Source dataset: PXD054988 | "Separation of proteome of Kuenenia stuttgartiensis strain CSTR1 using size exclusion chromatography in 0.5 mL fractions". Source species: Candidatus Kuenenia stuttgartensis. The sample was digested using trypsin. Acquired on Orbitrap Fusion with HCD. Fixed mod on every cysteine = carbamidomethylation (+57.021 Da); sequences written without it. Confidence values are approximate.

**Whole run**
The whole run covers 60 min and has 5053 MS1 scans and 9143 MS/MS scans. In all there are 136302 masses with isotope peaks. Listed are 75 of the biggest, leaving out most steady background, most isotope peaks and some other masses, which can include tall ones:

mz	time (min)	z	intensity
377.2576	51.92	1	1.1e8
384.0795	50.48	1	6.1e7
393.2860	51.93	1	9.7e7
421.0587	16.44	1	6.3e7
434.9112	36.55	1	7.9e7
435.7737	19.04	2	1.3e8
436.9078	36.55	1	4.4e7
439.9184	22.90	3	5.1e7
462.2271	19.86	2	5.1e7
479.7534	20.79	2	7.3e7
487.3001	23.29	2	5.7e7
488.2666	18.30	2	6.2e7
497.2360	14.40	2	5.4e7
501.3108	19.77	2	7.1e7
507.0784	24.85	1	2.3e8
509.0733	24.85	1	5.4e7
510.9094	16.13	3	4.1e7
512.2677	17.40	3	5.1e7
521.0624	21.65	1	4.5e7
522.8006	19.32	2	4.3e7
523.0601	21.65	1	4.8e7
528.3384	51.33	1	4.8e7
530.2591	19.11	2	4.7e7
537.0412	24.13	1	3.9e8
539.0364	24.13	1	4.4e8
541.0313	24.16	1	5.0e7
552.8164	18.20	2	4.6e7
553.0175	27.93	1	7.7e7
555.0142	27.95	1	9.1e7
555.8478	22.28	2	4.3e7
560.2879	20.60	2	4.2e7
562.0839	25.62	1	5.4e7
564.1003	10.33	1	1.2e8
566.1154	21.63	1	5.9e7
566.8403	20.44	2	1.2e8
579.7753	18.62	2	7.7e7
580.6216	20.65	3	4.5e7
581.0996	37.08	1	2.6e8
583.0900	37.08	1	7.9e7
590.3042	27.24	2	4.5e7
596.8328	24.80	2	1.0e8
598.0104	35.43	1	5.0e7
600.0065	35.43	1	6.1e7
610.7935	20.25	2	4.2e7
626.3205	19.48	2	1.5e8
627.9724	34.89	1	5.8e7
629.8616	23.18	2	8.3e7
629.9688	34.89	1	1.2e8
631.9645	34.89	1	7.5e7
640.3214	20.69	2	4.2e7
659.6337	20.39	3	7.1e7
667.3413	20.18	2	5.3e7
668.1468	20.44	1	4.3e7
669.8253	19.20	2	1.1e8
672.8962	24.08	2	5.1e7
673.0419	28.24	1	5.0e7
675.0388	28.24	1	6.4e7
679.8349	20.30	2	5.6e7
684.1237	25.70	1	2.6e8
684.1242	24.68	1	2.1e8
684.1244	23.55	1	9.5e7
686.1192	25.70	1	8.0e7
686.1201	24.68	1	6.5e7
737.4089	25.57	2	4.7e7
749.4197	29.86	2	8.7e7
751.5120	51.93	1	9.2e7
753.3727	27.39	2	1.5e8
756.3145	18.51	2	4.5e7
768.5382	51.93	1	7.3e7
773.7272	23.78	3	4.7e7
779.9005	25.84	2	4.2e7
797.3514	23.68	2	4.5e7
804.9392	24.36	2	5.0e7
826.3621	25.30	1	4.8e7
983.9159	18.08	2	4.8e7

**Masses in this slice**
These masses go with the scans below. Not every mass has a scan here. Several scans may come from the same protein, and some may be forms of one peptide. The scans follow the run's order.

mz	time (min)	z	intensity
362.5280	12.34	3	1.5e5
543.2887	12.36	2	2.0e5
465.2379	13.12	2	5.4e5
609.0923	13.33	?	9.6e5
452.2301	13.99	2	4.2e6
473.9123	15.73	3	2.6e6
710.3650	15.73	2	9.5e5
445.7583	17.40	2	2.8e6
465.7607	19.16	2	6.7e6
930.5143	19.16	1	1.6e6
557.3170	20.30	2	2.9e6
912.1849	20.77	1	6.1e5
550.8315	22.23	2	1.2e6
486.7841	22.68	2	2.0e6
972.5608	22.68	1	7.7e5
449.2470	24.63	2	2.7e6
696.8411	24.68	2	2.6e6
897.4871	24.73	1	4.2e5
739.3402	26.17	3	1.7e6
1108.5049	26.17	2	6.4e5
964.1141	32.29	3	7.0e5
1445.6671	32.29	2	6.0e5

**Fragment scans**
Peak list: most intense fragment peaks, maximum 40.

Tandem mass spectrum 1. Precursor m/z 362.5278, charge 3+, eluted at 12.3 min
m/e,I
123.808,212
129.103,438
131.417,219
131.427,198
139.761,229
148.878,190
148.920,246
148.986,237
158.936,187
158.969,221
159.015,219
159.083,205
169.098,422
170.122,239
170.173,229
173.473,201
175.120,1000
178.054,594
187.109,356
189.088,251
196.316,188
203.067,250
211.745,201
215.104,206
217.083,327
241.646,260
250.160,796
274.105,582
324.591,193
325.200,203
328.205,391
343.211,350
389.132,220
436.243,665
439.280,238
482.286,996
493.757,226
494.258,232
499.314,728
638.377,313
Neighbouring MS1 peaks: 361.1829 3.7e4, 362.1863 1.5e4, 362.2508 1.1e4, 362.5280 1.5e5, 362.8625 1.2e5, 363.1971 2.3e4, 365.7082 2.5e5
Proposed peptides:
#1 VDSEGVPARR	confident, 99%
Source protein: TldE/PmbA protein, part of proposed TldE/TldD proteolytic complex (KsCSTR_33570, Q1Q4D3, Kuenenia stuttgartiensis)
What each peak is: 169.098 = PA internal; 175.120 = y1; 187.109 = a2; 189.088 = SE-CO internal; 203.067 = DS internal; 215.104 = b2; 217.083 = SE internal; 241.646 = y4-NH3++; 250.160 = y4++; 274.105 = SEG internal; 325.200 = PAR internal; 328.205 = y6++; 389.132 = DSEG internal; 436.243 = y8++; 482.286 = y4-NH3; 493.757 = y9++; 494.258 = y9++ iso1; 499.314 = y4; 638.377 = y6-NH3

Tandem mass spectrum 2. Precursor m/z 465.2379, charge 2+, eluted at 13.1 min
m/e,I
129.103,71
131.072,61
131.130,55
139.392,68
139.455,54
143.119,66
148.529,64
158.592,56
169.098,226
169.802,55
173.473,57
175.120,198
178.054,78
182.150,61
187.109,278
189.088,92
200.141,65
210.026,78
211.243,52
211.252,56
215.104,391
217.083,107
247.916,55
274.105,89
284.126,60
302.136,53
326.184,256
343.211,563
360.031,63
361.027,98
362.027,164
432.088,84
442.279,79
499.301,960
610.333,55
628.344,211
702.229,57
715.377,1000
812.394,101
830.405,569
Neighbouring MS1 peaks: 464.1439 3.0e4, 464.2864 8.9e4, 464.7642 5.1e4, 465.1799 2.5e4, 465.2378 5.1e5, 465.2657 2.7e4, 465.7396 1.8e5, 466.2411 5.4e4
Compared with scan 1, the neutral mass is about 156.10 Da lighter. Shared peaks include that scan's b2 and y1. Moved by the same mass: scan 1's y4 to 343.211 (y3 here).
Proposed peptides:
#1 VDSEGVPAR	confident, 99%
Source protein: TldE/PmbA protein, part of proposed TldE/TldD proteolytic complex (KsCSTR_33570, Q1Q4D3, Kuenenia stuttgartiensis)
What each peak is: 169.098 = PA internal; 175.120 = y1; 187.109 = a2; 189.088 = SE-CO internal; 215.104 = b2; 217.083 = SE internal; 274.105 = SEG internal; 284.126 = b3-H2O; 302.136 = b3; 326.184 = y3-NH3; 343.211 = y3; 442.279 = y4; 499.301 = y5; 610.333 = y6-H2O; 628.344 = y6; 715.377 = y7; 812.394 = y8-H2O; 830.405 = y8

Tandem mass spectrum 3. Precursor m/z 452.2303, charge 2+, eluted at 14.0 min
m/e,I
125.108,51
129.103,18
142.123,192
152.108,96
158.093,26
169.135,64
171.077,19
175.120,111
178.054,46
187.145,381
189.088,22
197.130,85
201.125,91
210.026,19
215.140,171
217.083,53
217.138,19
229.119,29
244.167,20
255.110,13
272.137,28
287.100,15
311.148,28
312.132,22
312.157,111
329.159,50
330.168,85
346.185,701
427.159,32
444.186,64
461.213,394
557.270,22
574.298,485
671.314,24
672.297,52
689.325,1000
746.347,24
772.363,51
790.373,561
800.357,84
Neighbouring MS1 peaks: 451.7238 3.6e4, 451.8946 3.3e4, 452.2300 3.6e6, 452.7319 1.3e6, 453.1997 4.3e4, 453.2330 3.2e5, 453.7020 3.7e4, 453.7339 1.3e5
Proposed peptides:
#1 ITDVGENR	probable, 90%
#2 ITDVEGNR	unlikely, 5%
Source protein: Cupin domain protein (KsCSTR_00720, Q1PV69, Kuenenia stuttgartiensis)
What each peak is (best match): 158.093 = y1-NH3; 175.120 = y1; 187.145 = a2; 189.088 = TD-CO internal; 197.130 = b2-H2O; 215.140 = b2; 217.083 = TD internal; 272.137 = y2-NH3; 312.157 = b3-H2O; 330.168 = b3; 557.270 = y5-NH3; 574.298 = y5; 671.314 = y6-H2O; 672.297 = y6-NH3; 689.325 = y6; 772.363 = y7-H2O; 790.373 = y7

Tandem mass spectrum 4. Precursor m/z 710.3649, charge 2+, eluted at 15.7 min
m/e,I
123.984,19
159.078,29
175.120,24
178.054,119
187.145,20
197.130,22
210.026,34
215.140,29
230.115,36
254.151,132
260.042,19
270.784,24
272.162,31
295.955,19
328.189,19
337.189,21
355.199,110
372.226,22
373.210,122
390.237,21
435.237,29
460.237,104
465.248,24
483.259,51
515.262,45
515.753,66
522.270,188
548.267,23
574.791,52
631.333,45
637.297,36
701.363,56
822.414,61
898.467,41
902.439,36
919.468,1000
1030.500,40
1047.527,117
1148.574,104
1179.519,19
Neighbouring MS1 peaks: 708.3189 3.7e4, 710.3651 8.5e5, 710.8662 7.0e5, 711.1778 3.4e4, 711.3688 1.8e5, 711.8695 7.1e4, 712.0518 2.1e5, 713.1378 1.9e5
Proposed peptides:
#1 GTLTQPGKDSPYR	confident, 99%
Source protein: Glutamine--tRNA ligase (glnS, A0A6G7GWY6, Kuenenia stuttgartiensis)
What each peak is: 159.078 = b2; 175.120 = y1; 187.145 = TL-CO internal; 197.130 = TL-H2O internal; 215.140 = TL internal; 230.115 = TQ internal; 254.151 = b3-H2O; 272.162 = b3; 355.199 = b4-H2O; 373.210 = b4; 435.237 = y3; 460.237 = y8++; 483.259 = b5-H2O; 515.262 = y9-H2O++; 515.753 = y9-NH3++; 522.270 = y4; 574.791 = y10++; 631.333 = y11++; 637.297 = y5; 701.363 = precursor-H2O++; 822.414 = y7; 898.467 = b9; 902.439 = y8-NH3; 919.468 = y8; 1030.500 = y9-NH3; 1047.527 = y9; 1148.574 = y10

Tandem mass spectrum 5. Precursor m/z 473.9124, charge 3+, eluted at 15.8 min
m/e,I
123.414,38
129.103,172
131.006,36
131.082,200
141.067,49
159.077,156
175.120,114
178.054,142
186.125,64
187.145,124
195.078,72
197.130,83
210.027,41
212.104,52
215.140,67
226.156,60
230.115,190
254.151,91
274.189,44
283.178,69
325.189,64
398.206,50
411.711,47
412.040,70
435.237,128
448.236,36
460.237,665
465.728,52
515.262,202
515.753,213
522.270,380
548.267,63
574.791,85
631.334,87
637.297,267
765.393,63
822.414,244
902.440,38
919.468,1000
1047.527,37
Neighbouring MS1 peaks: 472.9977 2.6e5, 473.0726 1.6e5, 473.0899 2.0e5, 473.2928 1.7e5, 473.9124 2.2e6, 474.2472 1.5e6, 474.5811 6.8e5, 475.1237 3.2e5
The same neutral mass as scan 4, in a different charge state and at about the same time. The peaks in common include that scan's y4, y5, y7, y8, y8++, y9, y10++ and y11++.
Proposed peptides:
#1 GTLTQPGKDSPYR	confident, 99%
Source protein: Glutamine--tRNA ligase (glnS, A0A6G7GWY6, Kuenenia stuttgartiensis)
What each peak is: 131.082 = a2; 141.067 = b2-H2O; 159.077 = b2; 175.120 = y1; 186.125 = GK internal; 187.145 = TL-CO internal; 197.130 = TL-H2O internal; 212.104 = TQ-H2O internal; 215.140 = TL internal; 230.115 = TQ internal; 254.151 = b3-H2O; 283.178 = PGK internal; 398.206 = PGKD internal; 411.711 = y7++; 435.237 = y3; 460.237 = y8++; 515.262 = y9-H2O++; 515.753 = y9-NH3++; 522.270 = y4; 574.791 = y10++; 631.334 = y11++; 637.297 = y5; 765.393 = y6; 822.414 = y7; 902.440 = y8-NH3; 919.468 = y8; 1047.527 = y9

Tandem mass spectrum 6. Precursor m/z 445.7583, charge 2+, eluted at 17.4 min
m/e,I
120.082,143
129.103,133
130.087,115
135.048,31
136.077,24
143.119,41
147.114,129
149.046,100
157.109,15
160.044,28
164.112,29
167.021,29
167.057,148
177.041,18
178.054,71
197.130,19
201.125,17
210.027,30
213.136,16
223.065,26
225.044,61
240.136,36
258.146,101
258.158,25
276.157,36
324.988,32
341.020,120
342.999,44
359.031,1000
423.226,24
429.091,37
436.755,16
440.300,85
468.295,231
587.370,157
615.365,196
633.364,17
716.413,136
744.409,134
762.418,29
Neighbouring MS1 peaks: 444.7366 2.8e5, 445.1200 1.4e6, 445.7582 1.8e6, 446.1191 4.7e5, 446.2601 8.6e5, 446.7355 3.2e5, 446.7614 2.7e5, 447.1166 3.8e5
Proposed peptides:
#1 RTPLFEK	probable, 95%
Source protein: TldE/PmbA protein, part of proposed TldE/TldD proteolytic complex (KsCSTR_33570, Q1Q4D3, Kuenenia stuttgartiensis)
What each peak is: 120.082 = imm F; 129.103 = y1-H2O; 130.087 = y1-NH3; 147.114 = y1; 258.146 = y2-H2O; 258.158 = b2; 276.157 = y2; 423.226 = y3; 436.755 = precursor-H2O++; 440.300 = a4; 468.295 = b4; 587.370 = a5; 615.365 = b5; 633.364 = y5; 716.413 = a6; 744.409 = b6

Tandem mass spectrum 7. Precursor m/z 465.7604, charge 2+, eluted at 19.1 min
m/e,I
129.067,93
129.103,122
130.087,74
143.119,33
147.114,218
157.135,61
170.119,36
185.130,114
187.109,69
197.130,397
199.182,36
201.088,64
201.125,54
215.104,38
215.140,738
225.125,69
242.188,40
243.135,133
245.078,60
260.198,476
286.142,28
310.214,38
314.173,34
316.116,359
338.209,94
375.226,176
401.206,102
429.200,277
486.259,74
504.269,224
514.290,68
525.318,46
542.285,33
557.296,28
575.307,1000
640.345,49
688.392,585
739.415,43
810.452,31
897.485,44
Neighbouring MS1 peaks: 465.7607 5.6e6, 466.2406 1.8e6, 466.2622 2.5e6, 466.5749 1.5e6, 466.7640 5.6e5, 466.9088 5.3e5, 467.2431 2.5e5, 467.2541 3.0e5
Proposed peptides:
#1 EIIAEDIK	confident, 99%
Source protein: Glutamine--tRNA ligase (glnS, A0A6G7GWY6, Kuenenia stuttgartiensis)
What each peak is: 129.103 = y1-H2O; 130.087 = y1-NH3; 147.114 = y1; 157.135 = IA-CO internal; 185.130 = IA internal; 201.088 = AE internal; 215.140 = a2; 225.125 = b2-H2O; 242.188 = y2-H2O; 243.135 = b2; 245.078 = ED internal; 260.198 = y2; 314.173 = IAE internal; 316.116 = AED internal; 338.209 = b3-H2O; 375.226 = y3; 429.200 = IAED internal; 486.259 = y4-H2O; 504.269 = y4; 557.296 = y5-H2O; 575.307 = y5; 688.392 = y6
Another precursor seems to contribute: LGDVDSAVDHLQK (3+), giving 286.142 = b3; 525.318 = y4; 640.345 = y5; 739.415 = y6; 810.452 = y7; 897.485 = y8

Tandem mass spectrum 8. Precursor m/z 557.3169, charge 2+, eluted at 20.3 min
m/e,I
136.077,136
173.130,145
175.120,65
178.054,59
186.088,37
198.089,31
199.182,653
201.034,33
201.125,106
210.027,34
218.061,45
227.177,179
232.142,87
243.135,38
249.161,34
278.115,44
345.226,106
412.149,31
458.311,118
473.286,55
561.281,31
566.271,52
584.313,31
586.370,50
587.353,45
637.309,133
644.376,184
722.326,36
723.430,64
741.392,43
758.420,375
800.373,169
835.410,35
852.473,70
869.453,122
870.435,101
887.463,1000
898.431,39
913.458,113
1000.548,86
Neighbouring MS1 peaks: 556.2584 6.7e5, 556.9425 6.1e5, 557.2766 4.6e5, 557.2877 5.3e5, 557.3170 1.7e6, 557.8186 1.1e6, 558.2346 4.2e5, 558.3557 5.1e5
Proposed peptides:
#1 LIENGEIIGR	confident, 99%
Source protein: TldE/PmbA protein, part of proposed TldE/TldD proteolytic complex (KsCSTR_33570, Q1Q4D3, Kuenenia stuttgartiensis)
What each peak is: 175.120 = y1; 199.182 = a2; 227.177 = b2; 232.142 = y2; 243.135 = IE internal; 345.226 = y3; 458.311 = y4; 587.353 = y5; 644.376 = y6; 741.392 = y7-NH3; 758.420 = y7; 869.453 = y8-H2O; 870.435 = y8-NH3; 887.463 = y8; 1000.548 = y9

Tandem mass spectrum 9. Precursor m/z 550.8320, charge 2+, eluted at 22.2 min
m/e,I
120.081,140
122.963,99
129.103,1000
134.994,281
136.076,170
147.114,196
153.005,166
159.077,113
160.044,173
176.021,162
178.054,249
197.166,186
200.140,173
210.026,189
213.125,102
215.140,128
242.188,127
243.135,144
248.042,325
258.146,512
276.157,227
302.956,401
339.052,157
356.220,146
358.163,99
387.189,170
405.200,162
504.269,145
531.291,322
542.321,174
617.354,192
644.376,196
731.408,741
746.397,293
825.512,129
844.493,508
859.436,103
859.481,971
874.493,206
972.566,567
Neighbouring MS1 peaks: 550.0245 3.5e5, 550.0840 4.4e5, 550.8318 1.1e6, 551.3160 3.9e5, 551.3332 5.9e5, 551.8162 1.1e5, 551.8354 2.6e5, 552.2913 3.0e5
Proposed peptides:
#1 KLLELVEEK	confident, 99%
Source protein: Glutamine--tRNA ligase (glnS, A0A6G7GWY6, Kuenenia stuttgartiensis)
What each peak is: 129.103 = y1-H2O; 147.114 = y1; 242.188 = b2; 258.146 = y2-H2O; 276.157 = y2; 356.220 = LLE internal; 358.163 = VEE internal; 387.189 = y3-H2O; 405.200 = y3; 504.269 = y4; 542.321 = precursor-NH3++; 617.354 = y5; 746.397 = y6; 825.512 = b7; 859.481 = y7; 972.566 = y8

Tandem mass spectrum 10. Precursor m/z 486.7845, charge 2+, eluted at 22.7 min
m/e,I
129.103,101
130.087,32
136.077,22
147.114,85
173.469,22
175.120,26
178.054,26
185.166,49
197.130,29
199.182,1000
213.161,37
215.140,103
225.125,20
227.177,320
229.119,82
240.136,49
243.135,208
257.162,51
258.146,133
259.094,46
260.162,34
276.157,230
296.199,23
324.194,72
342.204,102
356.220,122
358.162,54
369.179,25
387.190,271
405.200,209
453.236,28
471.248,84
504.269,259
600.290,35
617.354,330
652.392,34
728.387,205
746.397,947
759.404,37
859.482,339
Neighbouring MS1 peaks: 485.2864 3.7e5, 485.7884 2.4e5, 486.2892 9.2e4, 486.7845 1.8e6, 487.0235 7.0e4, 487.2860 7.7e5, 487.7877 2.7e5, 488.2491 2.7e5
Against scan 9, the neutral mass is about 128.10 Da lighter. Shared peaks include that scan's y1, y2, y3, y4, y5, y6 and y7.
Proposed peptides:
#1 LLELVEEK	confident, 99%
Source protein: Glutamine--tRNA ligase (glnS, A0A6G7GWY6, Kuenenia stuttgartiensis)
What each peak is: 129.103 = y1-H2O; 130.087 = y1-NH3; 147.114 = y1; 185.166 = LV-CO internal; 199.182 = a2; 213.161 = LV internal; 215.140 = LE-CO internal; 225.125 = LE-H2O internal; 227.177 = b2; 229.119 = VE internal; 243.135 = LE internal; 258.146 = y2-H2O; 259.094 = EE internal; 276.157 = y2; 324.194 = ELV-H2O internal; 342.204 = ELV internal; 356.220 = b3; 358.162 = VEE internal; 387.190 = y3-H2O; 405.200 = y3; 471.248 = ELVE internal; 504.269 = y4; 617.354 = y5; 728.387 = y6-H2O; 746.397 = y6; 859.482 = y7

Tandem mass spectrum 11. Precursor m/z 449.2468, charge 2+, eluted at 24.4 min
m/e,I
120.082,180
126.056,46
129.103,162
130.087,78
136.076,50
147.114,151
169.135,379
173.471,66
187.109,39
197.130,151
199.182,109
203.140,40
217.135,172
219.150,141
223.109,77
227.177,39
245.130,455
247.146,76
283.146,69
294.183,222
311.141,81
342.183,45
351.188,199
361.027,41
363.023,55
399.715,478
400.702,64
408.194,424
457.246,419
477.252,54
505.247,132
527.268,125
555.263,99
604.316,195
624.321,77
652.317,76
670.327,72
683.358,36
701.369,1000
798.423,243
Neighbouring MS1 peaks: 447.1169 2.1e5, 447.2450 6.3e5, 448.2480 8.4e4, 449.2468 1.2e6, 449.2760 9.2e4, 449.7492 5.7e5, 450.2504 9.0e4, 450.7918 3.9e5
Proposed peptides:
#1 VPPFYFK	confident, 99%
Source protein: TldE/PmbA protein, part of proposed TldE/TldD proteolytic complex (KsCSTR_33570, Q1Q4D3, Kuenenia stuttgartiensis)
What each peak is: 120.082 = imm F; 129.103 = y1-H2O; 130.087 = y1-NH3; 136.076 = imm Y; 147.114 = y1; 169.135 = a2; 197.130 = b2; 217.135 = PF-CO internal; 245.130 = PF internal; 283.146 = FY-CO internal; 294.183 = b3; 311.141 = FY internal; 342.183 = PPF internal; 351.188 = y5++; 399.715 = y6++; 408.194 = PFY internal; 457.246 = y3; 505.247 = PPFY internal; 555.263 = PFYF internal; 604.316 = b5; 652.317 = PPFYF internal; 701.369 = y5; 798.423 = y6

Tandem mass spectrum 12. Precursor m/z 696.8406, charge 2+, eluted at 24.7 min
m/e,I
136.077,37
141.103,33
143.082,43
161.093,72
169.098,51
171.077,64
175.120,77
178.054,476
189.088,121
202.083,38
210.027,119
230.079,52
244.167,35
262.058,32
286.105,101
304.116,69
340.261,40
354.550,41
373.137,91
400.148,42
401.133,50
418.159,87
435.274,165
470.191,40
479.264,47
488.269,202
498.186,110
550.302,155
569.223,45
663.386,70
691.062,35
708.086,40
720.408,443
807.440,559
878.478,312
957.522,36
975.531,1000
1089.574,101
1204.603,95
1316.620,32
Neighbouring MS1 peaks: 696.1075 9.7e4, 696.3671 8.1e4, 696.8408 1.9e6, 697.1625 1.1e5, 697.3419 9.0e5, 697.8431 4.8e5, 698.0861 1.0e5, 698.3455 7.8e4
Proposed peptides:
#1 STDNPASGIDFIR	confident, 99%
Source protein: Glutamine--tRNA ligase (glnS, A0A6G7GWY6, Kuenenia stuttgartiensis)
What each peak is: 141.103 = PA-CO internal; 161.093 = a2; 169.098 = PA internal; 171.077 = b2-H2O; 175.120 = y1; 189.088 = b2; 202.083 = DN-CO internal; 230.079 = DN internal; 286.105 = b3-H2O; 304.116 = b3; 400.148 = b4-H2O; 401.133 = b4-NH3; 418.159 = b4; 435.274 = y3; 479.264 = y9-H2O++; 488.269 = y9++; 498.186 = b5-NH3; 550.302 = y4; 569.223 = b6-NH3; 663.386 = y5; 720.408 = y6; 807.440 = y7; 878.478 = y8; 957.522 = y9-H2O; 975.531 = y9; 1089.574 = y10; 1204.603 = y11

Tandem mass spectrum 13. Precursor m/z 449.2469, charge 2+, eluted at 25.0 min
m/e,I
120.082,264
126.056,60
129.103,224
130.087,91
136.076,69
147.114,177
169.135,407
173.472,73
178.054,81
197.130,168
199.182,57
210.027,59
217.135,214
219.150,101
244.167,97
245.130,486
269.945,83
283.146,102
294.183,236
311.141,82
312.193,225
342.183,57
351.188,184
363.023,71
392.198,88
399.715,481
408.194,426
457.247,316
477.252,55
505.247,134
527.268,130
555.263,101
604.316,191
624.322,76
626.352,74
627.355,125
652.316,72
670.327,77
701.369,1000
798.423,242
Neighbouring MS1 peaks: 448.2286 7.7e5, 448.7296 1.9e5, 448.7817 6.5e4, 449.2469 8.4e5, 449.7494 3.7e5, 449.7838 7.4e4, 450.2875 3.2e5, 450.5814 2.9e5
The same precursor as scan 11. Shared peaks include scan 11's b3, b5, y1, y3, y5, y5++, y6 and y6++.
Proposed peptides:
#1 VPPFYFK	confident, 99%
Source protein: TldE/PmbA protein, part of proposed TldE/TldD proteolytic complex (KsCSTR_33570, Q1Q4D3, Kuenenia stuttgartiensis)
What each peak is: 120.082 = imm F; 129.103 = y1-H2O; 130.087 = y1-NH3; 136.076 = imm Y; 147.114 = y1; 169.135 = a2; 197.130 = b2; 217.135 = PF-CO internal; 245.130 = PF internal; 283.146 = FY-CO internal; 294.183 = b3; 311.141 = FY internal; 342.183 = PPF internal; 351.188 = y5++; 399.715 = y6++; 408.194 = PFY internal; 457.247 = y3; 505.247 = PPFY internal; 555.263 = PFYF internal; 604.316 = b5; 652.316 = PPFYF internal; 701.369 = y5; 798.423 = y6

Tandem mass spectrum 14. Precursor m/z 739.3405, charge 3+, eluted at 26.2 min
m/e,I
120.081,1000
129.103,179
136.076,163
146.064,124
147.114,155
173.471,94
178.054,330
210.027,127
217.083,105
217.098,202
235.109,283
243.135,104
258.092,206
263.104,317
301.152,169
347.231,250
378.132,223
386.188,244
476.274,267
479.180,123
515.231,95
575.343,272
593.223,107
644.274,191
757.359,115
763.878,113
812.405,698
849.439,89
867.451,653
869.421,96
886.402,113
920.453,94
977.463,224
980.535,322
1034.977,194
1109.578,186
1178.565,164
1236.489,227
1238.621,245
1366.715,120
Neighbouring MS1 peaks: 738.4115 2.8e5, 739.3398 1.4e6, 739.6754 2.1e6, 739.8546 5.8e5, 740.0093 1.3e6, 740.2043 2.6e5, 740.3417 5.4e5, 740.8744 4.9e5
Proposed peptides:
#1 FDDTNPCKEEIEYVESIK	confident, 99%
Source protein: Glutamine--tRNA ligase (glnS, A0A6G7GWY6, Kuenenia stuttgartiensis)
What each peak is: 120.081 = imm F; 129.103 = y1-H2O; 136.076 = imm Y; 147.114 = y1; 217.083 = DT internal; 235.109 = a2; 243.135 = EI internal; 258.092 = PC internal; 263.104 = b2; 347.231 = y3; 378.132 = b3; 386.188 = PCK internal; 476.274 = y4; 479.180 = b4; 515.231 = PCKE internal; 575.343 = y5; 593.223 = b5; 644.274 = PCKEE internal; 757.359 = PCKEEI internal; 763.878 = y12++; 812.405 = y13++; 849.439 = y7-H2O; 867.451 = y7; 869.421 = y14++; 977.463 = y16++; 980.535 = y8; 1034.977 = y17++; 1109.578 = y9; 1236.489 = b10; 1238.621 = y10; 1366.715 = y11

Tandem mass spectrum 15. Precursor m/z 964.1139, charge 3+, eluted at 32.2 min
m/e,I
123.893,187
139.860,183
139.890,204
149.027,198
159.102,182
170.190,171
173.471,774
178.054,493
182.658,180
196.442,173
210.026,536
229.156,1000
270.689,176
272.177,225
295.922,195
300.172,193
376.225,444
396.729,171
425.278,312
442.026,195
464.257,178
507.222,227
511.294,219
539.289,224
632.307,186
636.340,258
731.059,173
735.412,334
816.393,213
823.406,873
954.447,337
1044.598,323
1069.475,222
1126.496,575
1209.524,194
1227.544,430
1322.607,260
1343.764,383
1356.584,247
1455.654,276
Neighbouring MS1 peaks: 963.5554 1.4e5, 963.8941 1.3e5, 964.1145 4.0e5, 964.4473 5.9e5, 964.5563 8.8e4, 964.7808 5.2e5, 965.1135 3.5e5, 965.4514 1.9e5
Proposed peptides:
#1 GFSSQPSPGYSNIIVETGDMPFDSMVK	probable, 90%
Source protein: TldE/PmbA protein, part of proposed TldE/TldD proteolytic complex (KsCSTR_33570, Q1Q4D3, Kuenenia stuttgartiensis)
What each peak is: 229.156 = y2-NH3; 464.257 = y4; 507.222 = b5; 632.307 = PGYSNI internal; 823.406 = y7; 954.447 = y8; 1069.475 = y9; 1126.496 = y10; 1209.524 = b12; 1227.544 = y11; 1322.607 = b13; 1356.584 = y12; 1455.654 = y13

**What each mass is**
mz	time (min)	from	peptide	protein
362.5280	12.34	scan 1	VDSEGVPARR	TldE/PmbA protein, part of proposed TldE/TldD proteolytic complex (Q1Q4D3)
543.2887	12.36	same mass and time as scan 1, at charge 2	VDSEGVPARR	TldE/PmbA protein, part of proposed TldE/TldD proteolytic complex (Q1Q4D3)
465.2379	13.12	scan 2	VDSEGVPAR	TldE/PmbA protein, part of proposed TldE/TldD proteolytic complex (Q1Q4D3)
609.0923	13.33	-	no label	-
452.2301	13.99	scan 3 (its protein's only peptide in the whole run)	ITDVGENR	Cupin domain protein (Q1PV69) (rests on one peptide)
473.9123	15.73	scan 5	GTLTQPGKDSPYR	glnS
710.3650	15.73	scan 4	GTLTQPGKDSPYR	glnS
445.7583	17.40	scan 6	RTPLFEK	TldE/PmbA protein, part of proposed TldE/TldD proteolytic complex (Q1Q4D3)
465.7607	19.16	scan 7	EIIAEDIK	glnS
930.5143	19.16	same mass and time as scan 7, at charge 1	EIIAEDIK	glnS
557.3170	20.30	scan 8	LIENGEIIGR	TldE/PmbA protein, part of proposed TldE/TldD proteolytic complex (Q1Q4D3)
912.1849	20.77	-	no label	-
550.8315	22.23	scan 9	KLLELVEEK	glnS
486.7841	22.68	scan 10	LLELVEEK	glnS
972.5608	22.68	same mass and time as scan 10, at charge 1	LLELVEEK	glnS
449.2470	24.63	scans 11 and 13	VPPFYFK	TldE/PmbA protein, part of proposed TldE/TldD proteolytic complex (Q1Q4D3)
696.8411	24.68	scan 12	STDNPASGIDFIR	glnS
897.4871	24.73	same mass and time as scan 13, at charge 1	VPPFYFK	TldE/PmbA protein, part of proposed TldE/TldD proteolytic complex (Q1Q4D3)
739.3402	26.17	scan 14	FDDTNPCKEEIEYVESIK	glnS
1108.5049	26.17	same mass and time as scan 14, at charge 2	FDDTNPCKEEIEYVESIK	glnS
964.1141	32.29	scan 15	GFSSQPSPGYSNIIVETGDMPFDSMVK	TldE/PmbA protein, part of proposed TldE/TldD proteolytic complex (Q1Q4D3)
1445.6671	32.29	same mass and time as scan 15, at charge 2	GFSSQPSPGYSNIIVETGDMPFDSMVK	TldE/PmbA protein, part of proposed TldE/TldD proteolytic complex (Q1Q4D3)

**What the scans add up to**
- Scans 1, 2, 6, 8, 11, 13 and 15: 6 peptides of TldE/PmbA protein, part of proposed TldE/TldD proteolytic complex (KsCSTR_33570, Q1Q4D3, Kuenenia stuttgartiensis). These scans cover residues 280-295, 322-348, 381-390 and 422-428 of its 437 residues.
- Scans 4, 5, 7, 9, 10, 12 and 14: 6 peptides of Glutamine--tRNA ligase (glnS, A0A6G7GWY6, Kuenenia stuttgartiensis). These scans cover residues 2-22, 69-86, 138-150 and 276-284 of its 567 residues.